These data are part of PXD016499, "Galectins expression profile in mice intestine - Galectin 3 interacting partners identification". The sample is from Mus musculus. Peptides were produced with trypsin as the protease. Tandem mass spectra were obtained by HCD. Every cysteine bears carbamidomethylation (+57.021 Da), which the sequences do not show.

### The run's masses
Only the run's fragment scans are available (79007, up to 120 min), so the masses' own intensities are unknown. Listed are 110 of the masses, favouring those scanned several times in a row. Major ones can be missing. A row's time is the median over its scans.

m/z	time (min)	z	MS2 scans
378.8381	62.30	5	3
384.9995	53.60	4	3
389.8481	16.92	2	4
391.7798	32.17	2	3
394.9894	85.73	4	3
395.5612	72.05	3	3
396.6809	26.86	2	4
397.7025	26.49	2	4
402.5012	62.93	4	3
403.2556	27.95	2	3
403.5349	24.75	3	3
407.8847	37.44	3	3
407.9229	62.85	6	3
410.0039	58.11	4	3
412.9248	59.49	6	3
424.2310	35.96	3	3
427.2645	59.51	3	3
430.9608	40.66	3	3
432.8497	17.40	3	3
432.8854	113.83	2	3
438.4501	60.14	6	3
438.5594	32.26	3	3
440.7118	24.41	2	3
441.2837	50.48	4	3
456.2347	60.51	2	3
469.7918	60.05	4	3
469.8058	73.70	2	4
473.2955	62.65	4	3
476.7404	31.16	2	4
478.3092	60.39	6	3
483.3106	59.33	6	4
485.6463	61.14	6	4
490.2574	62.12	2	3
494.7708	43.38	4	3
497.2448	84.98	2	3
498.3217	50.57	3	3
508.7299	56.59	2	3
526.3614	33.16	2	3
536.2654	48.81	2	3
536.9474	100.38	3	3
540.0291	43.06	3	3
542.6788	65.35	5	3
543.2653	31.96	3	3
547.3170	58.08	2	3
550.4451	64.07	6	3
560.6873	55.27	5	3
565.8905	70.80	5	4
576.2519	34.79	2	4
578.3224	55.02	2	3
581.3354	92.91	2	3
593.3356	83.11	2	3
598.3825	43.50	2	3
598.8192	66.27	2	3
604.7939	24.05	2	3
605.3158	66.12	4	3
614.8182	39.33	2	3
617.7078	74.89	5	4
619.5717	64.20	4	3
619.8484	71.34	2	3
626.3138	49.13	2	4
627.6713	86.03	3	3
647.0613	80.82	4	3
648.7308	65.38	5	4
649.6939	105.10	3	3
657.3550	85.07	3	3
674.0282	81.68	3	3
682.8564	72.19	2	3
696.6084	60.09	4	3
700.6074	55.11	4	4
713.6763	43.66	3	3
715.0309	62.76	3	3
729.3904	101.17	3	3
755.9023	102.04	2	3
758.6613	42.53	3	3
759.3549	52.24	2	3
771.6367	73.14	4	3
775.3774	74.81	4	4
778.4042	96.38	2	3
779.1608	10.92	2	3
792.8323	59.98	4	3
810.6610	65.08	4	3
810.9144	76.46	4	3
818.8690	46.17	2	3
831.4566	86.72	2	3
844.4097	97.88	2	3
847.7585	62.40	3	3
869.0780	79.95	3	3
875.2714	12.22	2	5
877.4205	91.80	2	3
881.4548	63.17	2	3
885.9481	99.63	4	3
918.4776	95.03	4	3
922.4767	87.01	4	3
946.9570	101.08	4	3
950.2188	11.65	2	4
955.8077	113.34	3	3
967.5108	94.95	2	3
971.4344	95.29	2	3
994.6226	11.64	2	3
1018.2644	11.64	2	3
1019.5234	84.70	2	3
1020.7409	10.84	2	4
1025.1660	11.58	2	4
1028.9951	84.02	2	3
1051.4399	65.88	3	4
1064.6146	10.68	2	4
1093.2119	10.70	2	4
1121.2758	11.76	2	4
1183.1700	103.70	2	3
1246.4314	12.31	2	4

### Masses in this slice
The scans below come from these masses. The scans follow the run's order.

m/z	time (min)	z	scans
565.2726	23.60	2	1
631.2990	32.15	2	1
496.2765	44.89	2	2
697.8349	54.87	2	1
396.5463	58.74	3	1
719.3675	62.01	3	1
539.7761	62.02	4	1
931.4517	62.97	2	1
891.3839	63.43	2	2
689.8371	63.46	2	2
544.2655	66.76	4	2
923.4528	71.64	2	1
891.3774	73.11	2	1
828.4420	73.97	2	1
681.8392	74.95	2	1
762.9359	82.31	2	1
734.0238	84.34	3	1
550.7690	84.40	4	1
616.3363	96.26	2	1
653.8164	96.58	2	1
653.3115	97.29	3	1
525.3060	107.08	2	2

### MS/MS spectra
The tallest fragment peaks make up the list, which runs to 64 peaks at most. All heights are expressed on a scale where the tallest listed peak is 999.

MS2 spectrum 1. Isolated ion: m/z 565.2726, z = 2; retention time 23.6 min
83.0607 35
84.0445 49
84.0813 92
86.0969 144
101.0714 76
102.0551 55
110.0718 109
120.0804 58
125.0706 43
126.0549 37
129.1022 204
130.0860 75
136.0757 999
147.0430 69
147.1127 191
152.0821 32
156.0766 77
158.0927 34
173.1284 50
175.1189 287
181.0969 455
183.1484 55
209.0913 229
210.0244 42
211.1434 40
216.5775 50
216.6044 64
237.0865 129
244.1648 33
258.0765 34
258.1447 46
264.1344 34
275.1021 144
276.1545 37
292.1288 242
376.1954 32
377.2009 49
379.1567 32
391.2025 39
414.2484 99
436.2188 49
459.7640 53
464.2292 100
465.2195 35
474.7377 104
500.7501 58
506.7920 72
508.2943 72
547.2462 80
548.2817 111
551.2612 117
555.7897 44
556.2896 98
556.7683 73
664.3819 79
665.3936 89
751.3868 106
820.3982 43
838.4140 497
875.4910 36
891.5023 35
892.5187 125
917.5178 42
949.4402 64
Peak labels:
* 147.1127 = y1 +K
* 276.1545 = y2 +E
* 377.2009 = y3 +T
* 464.2292 = y4 +S
* 551.2612 = y5 +S
* 751.3868 = y7 +SL
* 376.1954 = y7++
* 838.4140 = y8 +S
* 292.1288 = b2 +YQ
* 379.1567 = b3 +S
* 129.1022 = y1-H2O
* 130.0860 = y1-NH3
* 258.1447 = y2-H2O
* 820.3982 = y8-H2O
* 949.4402 = y9-NH3
* 474.7377 = y9-H2O++
* 275.1021 = b2-NH3
* 264.1344 = a2
* 556.7683 = precursor-NH3++
* 84.0445 = Imm-E-H2O
* 84.0813 = Imm-K-NH3
* 86.0969 = Imm-L/I
* 101.0714 = Imm-Q
* 102.0551 = Imm-E
* 136.0757 = Imm-Y
Candidate: YQSSLSSTEK (firm)

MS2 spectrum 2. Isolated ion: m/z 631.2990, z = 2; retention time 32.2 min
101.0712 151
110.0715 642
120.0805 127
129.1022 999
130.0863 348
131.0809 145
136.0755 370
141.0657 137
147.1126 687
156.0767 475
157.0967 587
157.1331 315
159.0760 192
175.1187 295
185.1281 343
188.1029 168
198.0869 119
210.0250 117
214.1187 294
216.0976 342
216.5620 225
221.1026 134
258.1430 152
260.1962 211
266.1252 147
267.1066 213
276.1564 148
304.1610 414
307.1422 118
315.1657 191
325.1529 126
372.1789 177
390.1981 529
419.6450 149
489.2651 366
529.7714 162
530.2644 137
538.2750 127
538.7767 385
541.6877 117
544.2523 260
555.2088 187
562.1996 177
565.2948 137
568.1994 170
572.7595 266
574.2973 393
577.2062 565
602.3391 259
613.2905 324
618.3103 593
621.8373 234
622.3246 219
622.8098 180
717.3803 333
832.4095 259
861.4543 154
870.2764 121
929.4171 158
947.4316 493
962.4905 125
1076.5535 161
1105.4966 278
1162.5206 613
Peak labels: none made
Candidate: no peptide assigned

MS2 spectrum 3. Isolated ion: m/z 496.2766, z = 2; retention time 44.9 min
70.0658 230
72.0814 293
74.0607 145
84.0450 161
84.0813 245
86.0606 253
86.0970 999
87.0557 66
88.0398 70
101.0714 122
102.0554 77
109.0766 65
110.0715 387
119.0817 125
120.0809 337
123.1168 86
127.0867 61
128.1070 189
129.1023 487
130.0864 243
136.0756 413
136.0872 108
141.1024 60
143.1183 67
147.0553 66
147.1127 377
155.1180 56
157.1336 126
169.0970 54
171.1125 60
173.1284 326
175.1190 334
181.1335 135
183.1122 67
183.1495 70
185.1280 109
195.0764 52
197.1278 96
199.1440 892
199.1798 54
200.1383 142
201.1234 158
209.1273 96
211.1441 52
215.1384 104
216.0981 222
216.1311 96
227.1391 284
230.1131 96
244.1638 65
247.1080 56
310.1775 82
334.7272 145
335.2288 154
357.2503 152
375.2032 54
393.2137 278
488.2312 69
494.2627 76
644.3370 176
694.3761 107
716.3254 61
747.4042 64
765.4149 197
Peak labels:
* 147.1127 = y1 +K
* 357.2503 = y3 +PI
* 230.1131 = b2 +TQ
* 129.1023 = y1-H2O
* 130.0864 = y1-NH3
* 74.0607 = a1
* 70.0658 = Imm-P
* 84.0450 = Imm-E-H2O
* 84.0813 = Imm-K-NH3
* 86.0970 = Imm-L/I
* 101.0714 = Imm-Q
* 102.0554 = Imm-E
* 136.0756 = Imm-Y
Candidate: TQEIYPIK (fair)

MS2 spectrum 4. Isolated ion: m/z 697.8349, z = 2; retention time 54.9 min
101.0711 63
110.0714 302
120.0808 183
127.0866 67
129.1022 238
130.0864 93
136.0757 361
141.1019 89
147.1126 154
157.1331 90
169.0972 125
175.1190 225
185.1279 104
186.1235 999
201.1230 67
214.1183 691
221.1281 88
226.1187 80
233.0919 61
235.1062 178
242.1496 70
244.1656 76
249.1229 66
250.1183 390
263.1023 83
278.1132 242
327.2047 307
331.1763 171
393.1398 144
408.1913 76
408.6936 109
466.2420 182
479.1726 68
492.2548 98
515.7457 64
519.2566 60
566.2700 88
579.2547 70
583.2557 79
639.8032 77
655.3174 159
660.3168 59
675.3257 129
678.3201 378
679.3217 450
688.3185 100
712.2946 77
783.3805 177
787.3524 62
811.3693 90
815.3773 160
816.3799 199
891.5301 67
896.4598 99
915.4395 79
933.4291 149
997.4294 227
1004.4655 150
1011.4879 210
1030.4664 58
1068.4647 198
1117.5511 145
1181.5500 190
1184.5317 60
Peak labels:
* 147.1126 = y1 +K
* 583.2557 = y4 +M(+15.99)SW(+15.99)
* 712.2946 = y5 +E
* 811.3693 = y6 +V
* 997.4294 = y8 +GE
* 1068.4647 = y9 +A
* 1181.5500 = y10 +L
* 214.1183 = b2 +NV
* 327.2047 = b3 +L
* 129.1022 = y1-H2O
* 130.0864 = y1-NH3
* 331.1763 = y2-H2O
* 519.2566 = y4-CH4SO
* 933.4291 = y8-CH4SO
* 1004.4655 = y9-CH4SO
* 1117.5511 = y10-CH4SO
* 186.1235 = a2
* 242.1496 = internal LAG
Candidate: NVLAGEVEM(+15.99)SW(+15.99)K (fair)

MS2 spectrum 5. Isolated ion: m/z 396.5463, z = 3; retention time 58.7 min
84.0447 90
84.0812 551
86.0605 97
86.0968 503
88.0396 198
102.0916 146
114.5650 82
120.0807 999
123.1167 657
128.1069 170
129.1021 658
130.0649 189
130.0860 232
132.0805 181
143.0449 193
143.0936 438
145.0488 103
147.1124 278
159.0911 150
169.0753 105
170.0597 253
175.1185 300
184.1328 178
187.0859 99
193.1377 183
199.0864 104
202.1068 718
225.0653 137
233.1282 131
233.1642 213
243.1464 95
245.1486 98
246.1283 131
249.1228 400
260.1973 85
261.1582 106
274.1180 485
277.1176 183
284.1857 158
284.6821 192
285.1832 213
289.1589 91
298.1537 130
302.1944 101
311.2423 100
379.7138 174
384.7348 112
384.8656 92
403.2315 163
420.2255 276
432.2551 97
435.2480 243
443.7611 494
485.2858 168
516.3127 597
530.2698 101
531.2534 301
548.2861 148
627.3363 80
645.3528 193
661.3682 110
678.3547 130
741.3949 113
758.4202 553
Peak labels:
* 147.1124 = y1 +K
* 260.1973 = y2 +L
* 420.2255 = y3 +C
* 548.2861 = y4 +Q
* 661.3682 = y5 +L
* 758.4202 = y6 +P
* 379.7138 = y6++
* 443.7611 = y7++ +K
* 129.1021 = y1-H2O
* 130.0860 = y1-NH3
* 530.2698 = y4-H2O
* 531.2534 = y4-NH3
* 741.3949 = y6-NH3
* 435.2480 = y7-NH3++
* 88.0396 = a1
* 274.1180 = a2
* 84.0447 = Imm-Q-NH3
* 84.0812 = Imm-K-NH3
* 86.0968 = Imm-L/I
* 159.0911 = Imm-W
Candidate: DWKPLQCLK (firm)

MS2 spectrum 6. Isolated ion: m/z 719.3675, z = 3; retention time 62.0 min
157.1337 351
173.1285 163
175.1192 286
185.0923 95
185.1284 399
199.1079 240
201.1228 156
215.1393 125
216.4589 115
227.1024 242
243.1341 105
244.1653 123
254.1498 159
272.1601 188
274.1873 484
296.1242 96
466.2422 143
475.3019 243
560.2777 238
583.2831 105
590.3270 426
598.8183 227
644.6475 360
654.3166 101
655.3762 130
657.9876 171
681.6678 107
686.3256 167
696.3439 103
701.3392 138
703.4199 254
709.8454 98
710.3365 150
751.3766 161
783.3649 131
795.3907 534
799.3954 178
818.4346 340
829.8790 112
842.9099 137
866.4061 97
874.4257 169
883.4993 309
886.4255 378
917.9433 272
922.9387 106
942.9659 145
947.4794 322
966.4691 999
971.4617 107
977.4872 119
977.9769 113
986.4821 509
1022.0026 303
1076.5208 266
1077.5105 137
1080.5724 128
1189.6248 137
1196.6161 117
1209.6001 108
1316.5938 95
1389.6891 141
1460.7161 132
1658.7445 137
Peak labels:
* 475.3019 = y4
* 590.3270 = y5 +D
* 818.4346 = y7 +DL
* 947.4794 = y8 +E
* 1076.5208 = y9 +E
* 1389.6891 = y12 +AEL
* 1460.7161 = y13 +A
* 799.3954 = y14++ +H
* 842.9099 = y15++ +S
* 886.4255 = y16++ +S
* 942.9659 = y17++ +L
* 986.4821 = y18++ +S
* 657.9876 = y18+++
* 1022.0026 = y19++ +A
* 681.6678 = y19+++
* 185.1284 = b2 +LA
* 272.1601 = b3 +S
* 1080.5724 = b11
* 1209.6001 = b12 +E
* 977.4872 = y18-H2O++
* 977.9769 = y18-NH3++
* 254.1498 = b3-H2O
* 157.1337 = a2
* 244.1653 = a3
* 173.1285 = internal SL-CO
* 201.1228 = internal SL
* 215.1393 = internal EL-CO
* 243.1341 = internal EL
Candidate: LASLSSHAAELEEDLDTARK (firm)
Probably co-isolated: IRWDDGLDQYR/2 at m/z 718.85, with y1 175.1192, y3 466.2422, b5 686.3256, y6 751.3766, b8 971.4617

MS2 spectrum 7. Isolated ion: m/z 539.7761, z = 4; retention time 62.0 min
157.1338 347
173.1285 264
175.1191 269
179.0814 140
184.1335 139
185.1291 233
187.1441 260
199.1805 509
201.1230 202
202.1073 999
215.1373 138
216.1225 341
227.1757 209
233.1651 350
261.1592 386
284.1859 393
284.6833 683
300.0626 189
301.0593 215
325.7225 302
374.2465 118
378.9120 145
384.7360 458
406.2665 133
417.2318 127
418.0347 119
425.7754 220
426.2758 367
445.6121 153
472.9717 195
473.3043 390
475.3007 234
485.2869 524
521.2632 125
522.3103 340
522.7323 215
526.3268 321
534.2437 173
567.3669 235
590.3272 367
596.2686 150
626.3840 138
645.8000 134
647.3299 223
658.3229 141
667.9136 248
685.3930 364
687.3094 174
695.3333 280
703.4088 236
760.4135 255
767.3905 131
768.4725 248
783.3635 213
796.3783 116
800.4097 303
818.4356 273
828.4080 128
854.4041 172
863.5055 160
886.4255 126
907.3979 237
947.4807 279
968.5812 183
Same neutral mass as scan 6, at another charge and at about the same time. Recurring here: scan 6's b2, y4, y5, y7, y8 and y16++.
Peak labels:
* 374.2465 = y3 +ARK
* 475.3007 = y4 +T
* 590.3272 = y5 +D
* 703.4088 = y6 +L
* 818.4356 = y7 +D
* 947.4807 = y8 +E
* 695.3333 = y12++
* 886.4255 = y16++
* 185.1291 = b2 +LA
* 767.3905 = b8
* 685.3930 = y6-H2O
* 157.1338 = a2
Candidate: LASLSSHAAELEEDLDTARK (good)

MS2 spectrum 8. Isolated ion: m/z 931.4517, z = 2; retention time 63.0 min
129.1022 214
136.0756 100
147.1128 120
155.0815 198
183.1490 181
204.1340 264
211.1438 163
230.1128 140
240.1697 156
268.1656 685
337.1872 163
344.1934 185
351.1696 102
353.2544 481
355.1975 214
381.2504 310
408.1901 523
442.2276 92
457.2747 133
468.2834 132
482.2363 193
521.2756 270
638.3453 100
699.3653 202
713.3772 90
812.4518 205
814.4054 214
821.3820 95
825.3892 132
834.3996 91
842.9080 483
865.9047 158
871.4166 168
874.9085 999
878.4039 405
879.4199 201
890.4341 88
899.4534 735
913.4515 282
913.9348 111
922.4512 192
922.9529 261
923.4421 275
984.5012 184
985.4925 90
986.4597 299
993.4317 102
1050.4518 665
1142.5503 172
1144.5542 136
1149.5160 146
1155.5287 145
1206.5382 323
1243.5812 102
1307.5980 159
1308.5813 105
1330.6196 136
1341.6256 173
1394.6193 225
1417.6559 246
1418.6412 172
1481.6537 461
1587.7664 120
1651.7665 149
Peak labels:
* 147.1128 = y1 +K
* 204.1340 = y2 +G
* 351.1696 = y3 +M(+15.99)
* 408.1901 = y4 +G
* 521.2756 = y5 +L
* 821.3820 = y8 +GNE
* 878.4039 = y9 +G
* 993.4317 = y10 +D
* 1050.4518 = y11 +G
* 1149.5160 = y12 +V
* 1206.5382 = y13 +G
* 1307.5980 = y14 +T
* 1394.6193 = y15 +S
* 1481.6537 = y16 +S
* 1651.7665 = y18 +GI
* 874.9085 = y19++ +P
* 211.1438 = b2 +IP
* 268.1656 = b3 +G
* 381.2504 = b4 +I
* 468.2834 = b5 +S
* 713.3772 = b8 +STG
* 812.4518 = b9 +V
* 984.5012 = b11 +GD
* 1341.6256 = b15
* 129.1022 = y1-H2O
* 344.1934 = y4-CH4SO
* 457.2747 = y5-CH4SO
* 814.4054 = y9-CH4SO
* 986.4597 = y11-CH4SO
* 1142.5503 = y13-CH4SO
* 1330.6196 = y15-CH4SO
* 1417.6559 = y16-CH4SO
* 1587.7664 = y18-CH4SO
* 842.9080 = y19-CH4SO++
* 865.9047 = y19-H2O++
* 638.3453 = b7-H2O
* 183.1490 = a2
* 240.1697 = a3
* 353.2544 = a4
* 899.4534 = precursor-CH4SO++
* 922.4512 = precursor-H2O++
* 155.0815 = internal PG
* 355.1975 = internal PGIS
* 442.2276 = internal PGISS
* 922.9529 = precursor-H2O++ M+1
Candidate: IPGISSTGVGDGGNELGM(+15.99)GK (firm)

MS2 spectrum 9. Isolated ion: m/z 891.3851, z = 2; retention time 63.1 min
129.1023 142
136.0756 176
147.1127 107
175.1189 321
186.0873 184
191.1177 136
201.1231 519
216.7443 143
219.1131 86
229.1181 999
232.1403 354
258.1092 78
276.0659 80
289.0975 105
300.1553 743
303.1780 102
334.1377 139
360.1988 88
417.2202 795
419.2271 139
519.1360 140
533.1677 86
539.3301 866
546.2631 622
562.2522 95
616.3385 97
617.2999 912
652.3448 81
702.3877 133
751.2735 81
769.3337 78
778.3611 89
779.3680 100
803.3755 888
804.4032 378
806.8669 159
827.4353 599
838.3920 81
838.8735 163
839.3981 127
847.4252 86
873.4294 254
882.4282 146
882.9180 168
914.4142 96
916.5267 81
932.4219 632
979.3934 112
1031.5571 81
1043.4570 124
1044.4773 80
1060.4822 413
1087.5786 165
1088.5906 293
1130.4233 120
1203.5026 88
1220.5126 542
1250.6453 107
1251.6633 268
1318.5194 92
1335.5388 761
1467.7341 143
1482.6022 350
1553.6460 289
Peak labels:
* 175.1189 = y1 +R
* 232.1403 = y2 +G
* 360.1988 = y3 +Q
* 417.2202 = y4 +G
* 546.2631 = y5 +E
* 617.2999 = y6 +A
* 803.3755 = y7 +W
* 932.4219 = y8 +E
* 1060.4822 = y9 +Q
* 1220.5126 = y10 +C
* 1335.5388 = y11 +D
* 1482.6022 = y12 +F
* 1553.6460 = y13 +A
* 229.1181 = b2 +VE
* 300.1553 = b3 +A
* 562.2522 = b5 +FD
* 914.4142 = y8-H2O
* 1043.4570 = y9-NH3
* 1318.5194 = y11-NH3
* 201.1231 = a2
* 186.0873 = internal GQ
* 191.1177 = internal AF-CO
* 219.1131 = internal AF
* 258.1092 = internal QE
* 276.0659 = internal DC
* 289.0975 = internal CQ
* 334.1377 = internal AFD
* 533.1677 = internal DCQE
Candidate: VEAFDCQEWAEGQGR (firm)

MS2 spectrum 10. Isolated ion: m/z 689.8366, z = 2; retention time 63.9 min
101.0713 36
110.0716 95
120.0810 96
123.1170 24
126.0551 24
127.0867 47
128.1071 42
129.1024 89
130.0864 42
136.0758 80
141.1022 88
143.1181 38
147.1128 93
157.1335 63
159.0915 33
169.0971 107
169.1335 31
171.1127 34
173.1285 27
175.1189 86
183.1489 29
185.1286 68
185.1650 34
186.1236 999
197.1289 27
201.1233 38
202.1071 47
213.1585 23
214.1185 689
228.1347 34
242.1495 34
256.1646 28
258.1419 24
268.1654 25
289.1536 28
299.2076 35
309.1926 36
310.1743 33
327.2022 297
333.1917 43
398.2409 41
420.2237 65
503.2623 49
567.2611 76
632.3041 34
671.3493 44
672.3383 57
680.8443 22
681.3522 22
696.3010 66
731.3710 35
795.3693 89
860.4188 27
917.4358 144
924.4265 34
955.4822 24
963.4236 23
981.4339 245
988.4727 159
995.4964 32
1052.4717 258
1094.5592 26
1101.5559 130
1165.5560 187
Peak labels:
* 147.1128 = y1 +K
* 333.1917 = y2 +W
* 420.2237 = y3 +S
* 567.2611 = y4 +M(+15.99)
* 696.3010 = y5 +E
* 795.3693 = y6 +V
* 981.4339 = y8 +GE
* 1052.4717 = y9 +A
* 1165.5560 = y10 +L
* 214.1185 = b2 +NV
* 327.2022 = b3 +L
* 398.2409 = b4 +A
* 129.1024 = y1-H2O
* 130.0864 = y1-NH3
* 503.2623 = y4-CH4SO
* 632.3041 = y5-CH4SO
* 731.3710 = y6-CH4SO
* 860.4188 = y7-CH4SO
* 917.4358 = y8-CH4SO
* 963.4236 = y8-H2O
* 988.4727 = y9-CH4SO
* 1101.5559 = y10-CH4SO
* 309.1926 = b3-H2O
* 310.1743 = b3-NH3
* 186.1236 = a2
* 299.2076 = a3
* 157.1335 = internal LA-CO
* 185.1286 = internal LA
* 185.1650 = internal VL-CO
* 213.1585 = internal VL
* 242.1495 = internal LAG
* 159.0915 = Imm-W
Candidate: NVLAGEVEM(+15.99)SWK (firm)

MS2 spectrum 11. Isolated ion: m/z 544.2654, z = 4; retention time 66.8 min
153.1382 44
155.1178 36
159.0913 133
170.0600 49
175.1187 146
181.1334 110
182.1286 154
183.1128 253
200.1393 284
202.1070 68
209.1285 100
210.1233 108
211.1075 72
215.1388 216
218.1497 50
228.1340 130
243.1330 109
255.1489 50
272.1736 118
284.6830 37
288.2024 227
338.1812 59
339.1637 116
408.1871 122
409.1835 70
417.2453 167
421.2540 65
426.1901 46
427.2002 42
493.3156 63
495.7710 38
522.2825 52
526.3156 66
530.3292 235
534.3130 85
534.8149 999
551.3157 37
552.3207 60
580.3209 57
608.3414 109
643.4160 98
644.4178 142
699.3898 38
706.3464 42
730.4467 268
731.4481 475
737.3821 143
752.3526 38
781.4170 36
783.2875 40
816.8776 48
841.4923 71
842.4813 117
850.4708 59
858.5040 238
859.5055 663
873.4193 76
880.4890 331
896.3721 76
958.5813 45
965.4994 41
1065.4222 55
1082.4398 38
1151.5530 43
Peak labels:
* 218.1497 = y2 +AK
* 493.3156 = y4 +FK
* 608.3414 = y5 +D
* 737.3821 = y6 +E
* 850.4708 = y7 +I
* 965.4994 = y8 +D
* 1151.5530 = y10 +DA
* 752.3526 = y13++ +SHQ
* 816.8776 = y14++ +E
* 873.4193 = y15++ +L
* 243.1330 = b2 +IE
* 200.1393 = y2-H2O
* 215.1388 = a2
* 159.0913 = Imm-W
Candidate: IEWLESHQDADIEDFKAK (good)
Probably co-isolated: QVQSLLELR/2 at m/z 543.32, with y1 175.1187, b2 228.1340, y2 288.2024, y3 417.2453, y4 530.3292, y5 643.4160, y6 730.4467, y7 858.5040

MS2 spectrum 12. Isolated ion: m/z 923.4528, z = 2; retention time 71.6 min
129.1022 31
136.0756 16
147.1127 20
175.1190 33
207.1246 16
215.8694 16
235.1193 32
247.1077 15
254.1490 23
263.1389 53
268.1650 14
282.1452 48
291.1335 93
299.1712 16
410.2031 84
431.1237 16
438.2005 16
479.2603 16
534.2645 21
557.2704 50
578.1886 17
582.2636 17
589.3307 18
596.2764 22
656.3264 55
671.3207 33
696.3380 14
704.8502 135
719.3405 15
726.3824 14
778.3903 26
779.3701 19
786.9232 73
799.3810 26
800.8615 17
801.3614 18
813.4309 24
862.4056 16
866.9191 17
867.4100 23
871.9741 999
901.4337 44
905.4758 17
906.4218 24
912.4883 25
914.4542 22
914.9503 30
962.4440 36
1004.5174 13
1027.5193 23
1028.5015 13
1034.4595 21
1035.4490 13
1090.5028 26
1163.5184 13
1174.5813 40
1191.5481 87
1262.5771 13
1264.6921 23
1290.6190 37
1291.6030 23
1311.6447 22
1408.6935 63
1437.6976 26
Compared with scan 8, the neutral mass is about 16.00 Da lighter. The peaks in common include scan 8's b3 and y1. Shifted by that mass, divided by the ion's charge: scan 8's y9 to 862.4056, y11 to 1034.4595, y14 to 1291.6030, y19++ to 866.9191.
Peak labels:
* 147.1127 = y1 +K
* 862.4056 = y9
* 1034.4595 = y11 +GD
* 1291.6030 = y14 +TGV
* 866.9191 = y19++
* 268.1650 = b3 +IPG
* 129.1022 = y1-H2O
* 1437.6976 = b16-NH3
* 914.4542 = precursor-H2O++
* 914.9503 = precursor-NH3++
Candidate: IPGISSTGVGDGGNELGMGK (good)

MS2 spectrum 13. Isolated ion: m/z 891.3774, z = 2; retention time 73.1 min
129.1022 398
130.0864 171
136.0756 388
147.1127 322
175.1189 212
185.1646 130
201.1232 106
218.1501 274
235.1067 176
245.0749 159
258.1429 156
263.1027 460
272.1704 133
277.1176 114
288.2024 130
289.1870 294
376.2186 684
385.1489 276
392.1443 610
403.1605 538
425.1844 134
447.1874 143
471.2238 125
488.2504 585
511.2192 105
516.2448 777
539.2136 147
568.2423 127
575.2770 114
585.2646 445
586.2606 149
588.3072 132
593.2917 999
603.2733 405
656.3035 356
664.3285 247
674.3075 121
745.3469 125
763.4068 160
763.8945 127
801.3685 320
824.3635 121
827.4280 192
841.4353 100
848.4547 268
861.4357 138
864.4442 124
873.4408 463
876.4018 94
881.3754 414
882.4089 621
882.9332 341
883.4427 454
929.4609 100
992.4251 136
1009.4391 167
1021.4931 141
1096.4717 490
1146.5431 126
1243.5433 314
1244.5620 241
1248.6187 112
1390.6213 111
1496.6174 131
Peak labels:
* 147.1127 = y1 +K
* 593.2917 = y5
* 664.3285 = y6 +A
* 824.3635 = y7 +C
* 881.3754 = y8 +G
* 1009.4391 = y9 +Q
* 1096.4717 = y10 +S
* 1243.5433 = y11 +F
* 1390.6213 = y12 +F
* 263.1027 = b2 +FD
* 392.1443 = b3 +E
* 539.2136 = b4 +F
* 129.1022 = y1-H2O
* 130.0864 = y1-NH3
* 258.1429 = y2-H2O
* 575.2770 = y5-H2O
* 235.1067 = a2
* 511.2192 = a4
* 447.1874 = internal PGYE
* 136.0756 = Imm-Y
Candidate: FDEFFSQGCAPGYEK (firm)

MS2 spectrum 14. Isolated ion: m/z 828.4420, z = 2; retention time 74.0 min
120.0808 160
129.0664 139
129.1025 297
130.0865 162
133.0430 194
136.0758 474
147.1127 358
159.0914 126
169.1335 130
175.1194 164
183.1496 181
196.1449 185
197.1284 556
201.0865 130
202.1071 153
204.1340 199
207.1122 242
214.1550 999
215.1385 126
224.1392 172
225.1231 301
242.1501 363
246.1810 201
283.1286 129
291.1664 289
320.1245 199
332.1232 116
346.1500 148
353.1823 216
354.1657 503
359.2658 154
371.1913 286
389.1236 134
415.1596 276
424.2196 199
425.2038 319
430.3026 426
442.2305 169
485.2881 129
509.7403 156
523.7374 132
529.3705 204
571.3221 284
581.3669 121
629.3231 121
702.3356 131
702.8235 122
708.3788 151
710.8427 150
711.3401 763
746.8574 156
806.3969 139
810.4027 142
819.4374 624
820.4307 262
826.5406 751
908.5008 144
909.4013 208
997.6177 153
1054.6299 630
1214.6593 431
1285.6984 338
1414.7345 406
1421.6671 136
Peak labels:
* 147.1127 = y1 +K
* 246.1810 = y2 +V
* 359.2658 = y3 +L
* 430.3026 = y4 +A
* 529.3705 = y5 +V
* 826.5406 = y8 +PSL
* 1054.6299 = y11 +GGN
* 1214.6593 = y12 +C
* 1285.6984 = y13 +A
* 1414.7345 = y14 +E
* 242.1501 = b2 +QI
* 371.1913 = b3 +E
* 442.2305 = b4 +A
* 129.1025 = y1-H2O
* 130.0865 = y1-NH3
* 224.1392 = b2-H2O
* 225.1231 = b2-NH3
* 353.1823 = b3-H2O
* 354.1657 = b3-NH3
* 424.2196 = b4-H2O
* 425.2038 = b4-NH3
* 214.1550 = a2
* 819.4374 = precursor-H2O++
* 201.0865 = internal EA
* 389.1236 = internal CGGN
* 581.3669 = internal PSLVAL
* 133.0430 = Imm-C(cam)
Candidate: QIEACGGNPSLVALVK (firm)

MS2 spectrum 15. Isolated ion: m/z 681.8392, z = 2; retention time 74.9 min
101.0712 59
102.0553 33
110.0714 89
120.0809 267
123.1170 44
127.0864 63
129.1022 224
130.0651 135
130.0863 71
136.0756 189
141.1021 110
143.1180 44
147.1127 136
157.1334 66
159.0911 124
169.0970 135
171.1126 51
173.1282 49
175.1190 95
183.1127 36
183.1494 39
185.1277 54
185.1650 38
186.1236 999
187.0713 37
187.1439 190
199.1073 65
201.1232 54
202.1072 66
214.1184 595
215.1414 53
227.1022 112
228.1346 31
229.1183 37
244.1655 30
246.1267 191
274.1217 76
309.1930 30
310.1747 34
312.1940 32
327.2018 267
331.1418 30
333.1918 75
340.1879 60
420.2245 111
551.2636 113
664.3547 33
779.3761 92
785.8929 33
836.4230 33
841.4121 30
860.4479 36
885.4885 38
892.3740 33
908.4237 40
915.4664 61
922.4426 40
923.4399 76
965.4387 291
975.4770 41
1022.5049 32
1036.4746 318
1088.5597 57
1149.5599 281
Relative to scan 10, the neutral mass is about 15.99 Da lighter. Shared peaks include scan 10's b2, b3, y1, y2 and y3. Moved by the same mass: scan 10's y4 to 551.2636, y6 to 779.3761, y8 to 965.4387, y9 to 1036.4746, y10 to 1149.5599.
Peak labels:
* 147.1127 = y1 +K
* 333.1918 = y2 +W
* 420.2245 = y3 +S
* 551.2636 = y4 +M
* 779.3761 = y6 +VE
* 908.4237 = y7 +E
* 965.4387 = y8 +G
* 1036.4746 = y9 +A
* 1149.5599 = y10 +L
* 214.1184 = b2 +NV
* 327.2018 = b3 +L
* 129.1022 = y1-H2O
* 130.0863 = y1-NH3
* 309.1930 = b3-H2O
* 310.1747 = b3-NH3
* 186.1236 = a2
* 157.1334 = internal LA-CO
* 185.1277 = internal LA
* 187.0713 = internal GE
* 201.1232 = internal EV-CO
* 229.1183 = internal EV
* 102.0553 = Imm-E
* 159.0911 = Imm-W
Candidate: NVLAGEVEMSWK (firm)

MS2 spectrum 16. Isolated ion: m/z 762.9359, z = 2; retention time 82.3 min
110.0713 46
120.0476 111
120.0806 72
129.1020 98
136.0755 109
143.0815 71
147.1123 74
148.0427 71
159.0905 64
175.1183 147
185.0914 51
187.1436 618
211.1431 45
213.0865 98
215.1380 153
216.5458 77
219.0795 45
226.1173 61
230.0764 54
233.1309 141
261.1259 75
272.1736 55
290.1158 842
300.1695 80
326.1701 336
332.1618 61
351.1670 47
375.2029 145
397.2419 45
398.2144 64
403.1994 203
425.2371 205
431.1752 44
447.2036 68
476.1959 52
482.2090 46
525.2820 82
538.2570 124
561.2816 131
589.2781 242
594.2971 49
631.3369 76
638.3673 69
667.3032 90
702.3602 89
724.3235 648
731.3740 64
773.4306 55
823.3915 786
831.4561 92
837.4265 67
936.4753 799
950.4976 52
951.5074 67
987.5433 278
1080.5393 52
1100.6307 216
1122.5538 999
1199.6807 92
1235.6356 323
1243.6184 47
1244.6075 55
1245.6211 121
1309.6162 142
Peak labels:
* 147.1123 = y1 +K
* 631.3369 = y6
* 831.4561 = y8 +TV
* 987.5433 = y10 +GV
* 1100.6307 = y11 +I
* 1199.6807 = y12 +V
* 213.0865 = b2 +DP
* 326.1701 = b3 +I
* 425.2371 = b4 +V
* 129.1020 = y1-H2O
* 185.0914 = a2
* 397.2419 = a4
Candidate: DPIVIGVTVEAGQVK (good)
Probably co-isolated: AAM(+15.99)IWIVGEYAER/2 at m/z 762.88, with b2 143.0815, y1 175.1183, b3 290.1158, b4 403.1994, y4 538.2570, b5 589.2781, y5 667.3032, b6 702.3602, y6 724.3235, y7 823.3915, y8 936.4753, y9 1122.5538, y10 1235.6356

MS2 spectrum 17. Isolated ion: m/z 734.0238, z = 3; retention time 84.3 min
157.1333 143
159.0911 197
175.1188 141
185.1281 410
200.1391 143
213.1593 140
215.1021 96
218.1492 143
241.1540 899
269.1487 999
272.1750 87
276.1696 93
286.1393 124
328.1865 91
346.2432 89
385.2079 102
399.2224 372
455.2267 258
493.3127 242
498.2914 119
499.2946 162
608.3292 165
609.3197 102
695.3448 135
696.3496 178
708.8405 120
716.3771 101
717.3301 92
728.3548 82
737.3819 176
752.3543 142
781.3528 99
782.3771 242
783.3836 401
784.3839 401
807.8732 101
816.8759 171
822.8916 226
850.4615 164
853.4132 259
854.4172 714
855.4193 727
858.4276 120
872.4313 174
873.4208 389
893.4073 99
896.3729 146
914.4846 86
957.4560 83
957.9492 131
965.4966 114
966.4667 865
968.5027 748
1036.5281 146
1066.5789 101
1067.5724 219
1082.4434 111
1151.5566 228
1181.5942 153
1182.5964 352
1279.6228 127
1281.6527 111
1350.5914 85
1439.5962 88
Compared with scan 11, the neutral mass is about 26.02 Da heavier. The peaks in common include scan 11's y4, y6, y7, y8, y10, y13++, y14++ and y15++. Shifted by that mass: scan 11's b2 to 269.1487.
Peak labels:
* 218.1492 = y2 +AK
* 346.2432 = y3 +K
* 493.3127 = y4 +F
* 737.3819 = y6 +ED
* 850.4615 = y7 +I
* 965.4966 = y8 +D
* 1036.5281 = y9 +A
* 1151.5566 = y10 +D
* 1279.6228 = y11 +Q
* 708.8405 = y12++ +H
* 752.3543 = y13++ +S
* 816.8759 = y14++ +E
* 873.4208 = y15++ +L
* 966.4667 = y16++ +W
* 269.1487 = b2 +(+26.02)-IE
* 455.2267 = b3 +W
* 784.3839 = b6 +LES
* 1350.5914 = b11
* 200.1391 = y2-H2O
* 807.8732 = y14-H2O++
* 957.4560 = y16-H2O++
* 957.9492 = y16-NH3++
* 241.1540 = a2
* 728.3548 = precursor-NH3+++
* 276.1696 = internal FK
* 159.0911 = Imm-W
Candidate: (+26.02)-IEWLESHQDADIEDFKAK (fair)

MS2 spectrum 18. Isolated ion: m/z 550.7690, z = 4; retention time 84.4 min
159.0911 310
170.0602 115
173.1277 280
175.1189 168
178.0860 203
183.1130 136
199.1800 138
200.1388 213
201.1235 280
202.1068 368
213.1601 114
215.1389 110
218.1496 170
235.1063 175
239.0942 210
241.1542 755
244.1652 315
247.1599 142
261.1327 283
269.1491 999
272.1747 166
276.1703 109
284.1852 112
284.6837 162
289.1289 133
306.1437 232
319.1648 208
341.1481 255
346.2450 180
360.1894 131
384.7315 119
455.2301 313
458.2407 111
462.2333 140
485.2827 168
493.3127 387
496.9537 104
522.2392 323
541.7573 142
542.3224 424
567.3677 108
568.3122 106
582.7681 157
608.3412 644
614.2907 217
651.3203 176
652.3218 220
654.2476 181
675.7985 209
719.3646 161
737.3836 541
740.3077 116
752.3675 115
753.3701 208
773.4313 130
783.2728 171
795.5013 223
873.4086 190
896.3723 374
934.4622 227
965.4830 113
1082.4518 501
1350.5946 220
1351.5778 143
Relative to scan 11, the neutral mass is about 26.01 Da heavier. Shared peaks include scan 11's y2, y4, y5, y6 and y8. Shifted by that mass: scan 11's b2 to 269.1491.
Peak labels:
* 218.1496 = y2 +AK
* 346.2450 = y3 +K
* 493.3127 = y4 +F
* 247.1599 = y4++
* 608.3412 = y5 +D
* 737.3836 = y6 +E
* 965.4830 = y8 +DI
* 269.1491 = b2 +(+26.02)-IE
* 455.2301 = b3 +W
* 568.3122 = b4 +L
* 582.7681 = b9++
* 1350.5946 = b11 +AD
* 675.7985 = b11++
* 200.1388 = y2-H2O
* 201.1235 = y2-NH3
* 719.3646 = y6-H2O
* 360.1894 = y6-H2O++
* 241.1542 = a2
* 276.1703 = internal FK
* 462.2333 = internal DFKA
* 159.0911 = Imm-W
Candidate: (+26.02)-IEWLESHQDADIEDFKAK (good)

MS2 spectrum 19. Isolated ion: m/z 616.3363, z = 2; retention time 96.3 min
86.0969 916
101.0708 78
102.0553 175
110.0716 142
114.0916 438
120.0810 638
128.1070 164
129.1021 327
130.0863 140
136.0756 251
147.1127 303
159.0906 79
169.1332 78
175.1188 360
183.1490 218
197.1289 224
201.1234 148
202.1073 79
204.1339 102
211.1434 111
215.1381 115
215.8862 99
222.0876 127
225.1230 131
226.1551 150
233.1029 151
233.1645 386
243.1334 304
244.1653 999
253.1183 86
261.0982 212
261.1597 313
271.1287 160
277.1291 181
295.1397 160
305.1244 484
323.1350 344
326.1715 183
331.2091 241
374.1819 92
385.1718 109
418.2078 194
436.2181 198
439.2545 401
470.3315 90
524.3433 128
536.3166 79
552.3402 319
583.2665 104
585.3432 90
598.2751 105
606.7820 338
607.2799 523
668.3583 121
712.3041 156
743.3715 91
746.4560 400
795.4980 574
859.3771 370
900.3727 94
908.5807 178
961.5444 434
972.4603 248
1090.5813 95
Peak labels:
* 175.1188 = y1 +R
* 536.3166 = y4 +FTL
* 746.4560 = y6 +PL
* 961.5444 = y9 +GGT
* 1090.5813 = y10 +E
* 271.1287 = b2 +(+42.01)-VE
* 385.1718 = b4 +GG
* 583.2665 = b6 +TP
* 253.1183 = b2-H2O
* 114.0916 = a1
* 243.1334 = a2
* 86.0969 = Imm-L/I
* 102.0553 = Imm-E
* 120.0810 = Imm-F
Candidate: (+42.01)-VEGGTPLFTLR (fair)

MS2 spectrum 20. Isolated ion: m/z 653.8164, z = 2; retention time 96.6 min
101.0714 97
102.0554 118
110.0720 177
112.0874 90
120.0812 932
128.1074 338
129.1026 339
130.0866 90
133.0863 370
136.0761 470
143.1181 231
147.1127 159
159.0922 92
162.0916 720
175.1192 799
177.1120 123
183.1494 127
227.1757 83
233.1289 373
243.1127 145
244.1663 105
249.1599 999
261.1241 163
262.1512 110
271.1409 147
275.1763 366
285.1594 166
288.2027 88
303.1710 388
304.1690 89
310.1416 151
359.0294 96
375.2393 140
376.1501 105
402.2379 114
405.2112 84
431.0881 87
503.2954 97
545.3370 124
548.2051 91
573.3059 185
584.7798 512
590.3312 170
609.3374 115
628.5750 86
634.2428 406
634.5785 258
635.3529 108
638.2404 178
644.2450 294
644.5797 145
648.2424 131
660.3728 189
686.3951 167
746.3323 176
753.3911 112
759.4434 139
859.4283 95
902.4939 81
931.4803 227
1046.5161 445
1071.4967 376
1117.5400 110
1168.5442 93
Peak labels:
* 175.1192 = y1 +R
* 262.1512 = y2 +S
* 375.2393 = y3 +L
* 545.3370 = y5 +AV
* 660.3728 = y6 +D
* 759.4434 = y7 +V
* 931.4803 = y9 +GD
* 1046.5161 = y10 +D
* 1117.5400 = y11 +A
* 261.1241 = b2 +(+42.01)-FA
* 376.1501 = b3 +D
* 548.2051 = b5 +GD
* 243.1127 = b2-H2O
* 162.0916 = a1
* 233.1289 = a2
* 112.0874 = Imm-R-NH3
* 120.0812 = Imm-F
Candidate: (+42.01)-FADGDVDAVLSR (fair)

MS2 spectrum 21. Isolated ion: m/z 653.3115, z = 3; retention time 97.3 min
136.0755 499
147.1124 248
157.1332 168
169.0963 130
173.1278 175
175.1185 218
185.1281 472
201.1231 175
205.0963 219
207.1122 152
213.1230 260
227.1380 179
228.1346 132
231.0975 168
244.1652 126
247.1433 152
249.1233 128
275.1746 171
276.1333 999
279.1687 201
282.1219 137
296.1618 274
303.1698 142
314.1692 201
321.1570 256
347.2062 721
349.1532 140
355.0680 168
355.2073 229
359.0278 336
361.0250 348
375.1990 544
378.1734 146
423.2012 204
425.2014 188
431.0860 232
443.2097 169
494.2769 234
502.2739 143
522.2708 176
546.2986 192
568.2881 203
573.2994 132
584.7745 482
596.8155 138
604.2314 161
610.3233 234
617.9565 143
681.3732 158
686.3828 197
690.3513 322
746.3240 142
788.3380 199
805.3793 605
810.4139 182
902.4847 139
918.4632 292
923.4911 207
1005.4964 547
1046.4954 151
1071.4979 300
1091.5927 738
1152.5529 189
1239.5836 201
Peak labels:
* 147.1124 = y1 +K
* 355.2073 = y3 +HA
* 502.2739 = y4 +F
* 690.3513 = y6 +ST
* 805.3793 = y7 +D
* 918.4632 = y8 +L
* 1005.4964 = y9 +S
* 1152.5529 = y10 +F
* 1239.5836 = y11 +S
* 213.1230 = b2 +(+42.01)-VA
* 314.1692 = b3 +T
* 443.2097 = b4 +E
* 201.1231 = y2-NH3
* 296.1618 = b3-H2O
* 425.2014 = b4-H2O
* 788.3380 = b7-H2O
* 185.1281 = a2
Candidate: (+42.01)-VATEFESFSLDSTFHAK (good)

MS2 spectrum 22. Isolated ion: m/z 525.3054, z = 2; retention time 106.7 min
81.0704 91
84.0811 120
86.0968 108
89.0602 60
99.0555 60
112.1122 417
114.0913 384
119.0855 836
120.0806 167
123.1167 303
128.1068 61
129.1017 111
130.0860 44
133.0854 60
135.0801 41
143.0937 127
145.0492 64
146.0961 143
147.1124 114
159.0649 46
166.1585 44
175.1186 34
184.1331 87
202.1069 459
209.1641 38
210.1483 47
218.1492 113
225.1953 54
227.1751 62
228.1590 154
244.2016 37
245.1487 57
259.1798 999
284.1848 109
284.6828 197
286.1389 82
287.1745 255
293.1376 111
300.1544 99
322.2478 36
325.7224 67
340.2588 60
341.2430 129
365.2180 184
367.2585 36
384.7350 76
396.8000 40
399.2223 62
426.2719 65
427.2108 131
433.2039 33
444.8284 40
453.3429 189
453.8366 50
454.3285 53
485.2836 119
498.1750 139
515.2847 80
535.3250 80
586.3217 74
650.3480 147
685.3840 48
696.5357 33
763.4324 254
Peak labels:
* 147.1124 = y1 +K
* 218.1492 = y2 +A
* 365.2180 = y3 +F
* 535.3250 = y5 +AV
* 650.3480 = y6 +D
* 763.4324 = y7 +L
* 287.1745 = b2 +(+26.02)-FL
* 515.2847 = b4 +LD
* 586.3217 = b5 +A
* 685.3840 = b6 +V
* 129.1017 = y1-H2O
* 130.0860 = y1-NH3
* 146.0961 = a1
* 259.1798 = a2
* 286.1389 = internal DAV
* 300.1544 = internal LDA
* 399.2223 = internal LDAV
* 433.2039 = internal DAVF
* 84.0811 = Imm-K-NH3
* 86.0968 = Imm-L/I
* 120.0806 = Imm-F
Candidate: (+26.02)-FLLDAVFAK (good)

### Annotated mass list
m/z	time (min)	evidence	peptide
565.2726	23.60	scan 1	YQSSLSSTEK
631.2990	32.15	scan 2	no label
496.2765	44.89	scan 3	TQEIYPIK (uncertain)
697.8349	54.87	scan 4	NVLAGEVEM(+15.99)SW(+15.99)K (uncertain)
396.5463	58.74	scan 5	DWKPLQCLK
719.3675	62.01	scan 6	LASLSSHAAELEEDLDTARK
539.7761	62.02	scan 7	LASLSSHAAELEEDLDTARK
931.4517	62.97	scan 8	IPGISSTGVGDGGNELGM(+15.99)GK
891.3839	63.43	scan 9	VEAFDCQEWAEGQGR
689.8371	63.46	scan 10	NVLAGEVEM(+15.99)SWK
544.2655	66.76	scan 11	IEWLESHQDADIEDFKAK
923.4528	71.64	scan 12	IPGISSTGVGDGGNELGMGK
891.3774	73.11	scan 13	FDEFFSQGCAPGYEK
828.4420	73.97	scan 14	QIEACGGNPSLVALVK
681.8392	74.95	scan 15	NVLAGEVEMSWK
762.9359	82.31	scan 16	DPIVIGVTVEAGQVK
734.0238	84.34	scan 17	(+26.02)-IEWLESHQDADIEDFKAK (uncertain)
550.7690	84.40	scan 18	(+26.02)-IEWLESHQDADIEDFKAK
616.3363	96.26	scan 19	(+42.01)-VEGGTPLFTLR (uncertain)
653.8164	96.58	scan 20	(+42.01)-FADGDVDAVLSR (uncertain)
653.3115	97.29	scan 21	(+42.01)-VATEFESFSLDSTFHAK
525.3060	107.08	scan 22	(+26.02)-FLLDAVFAK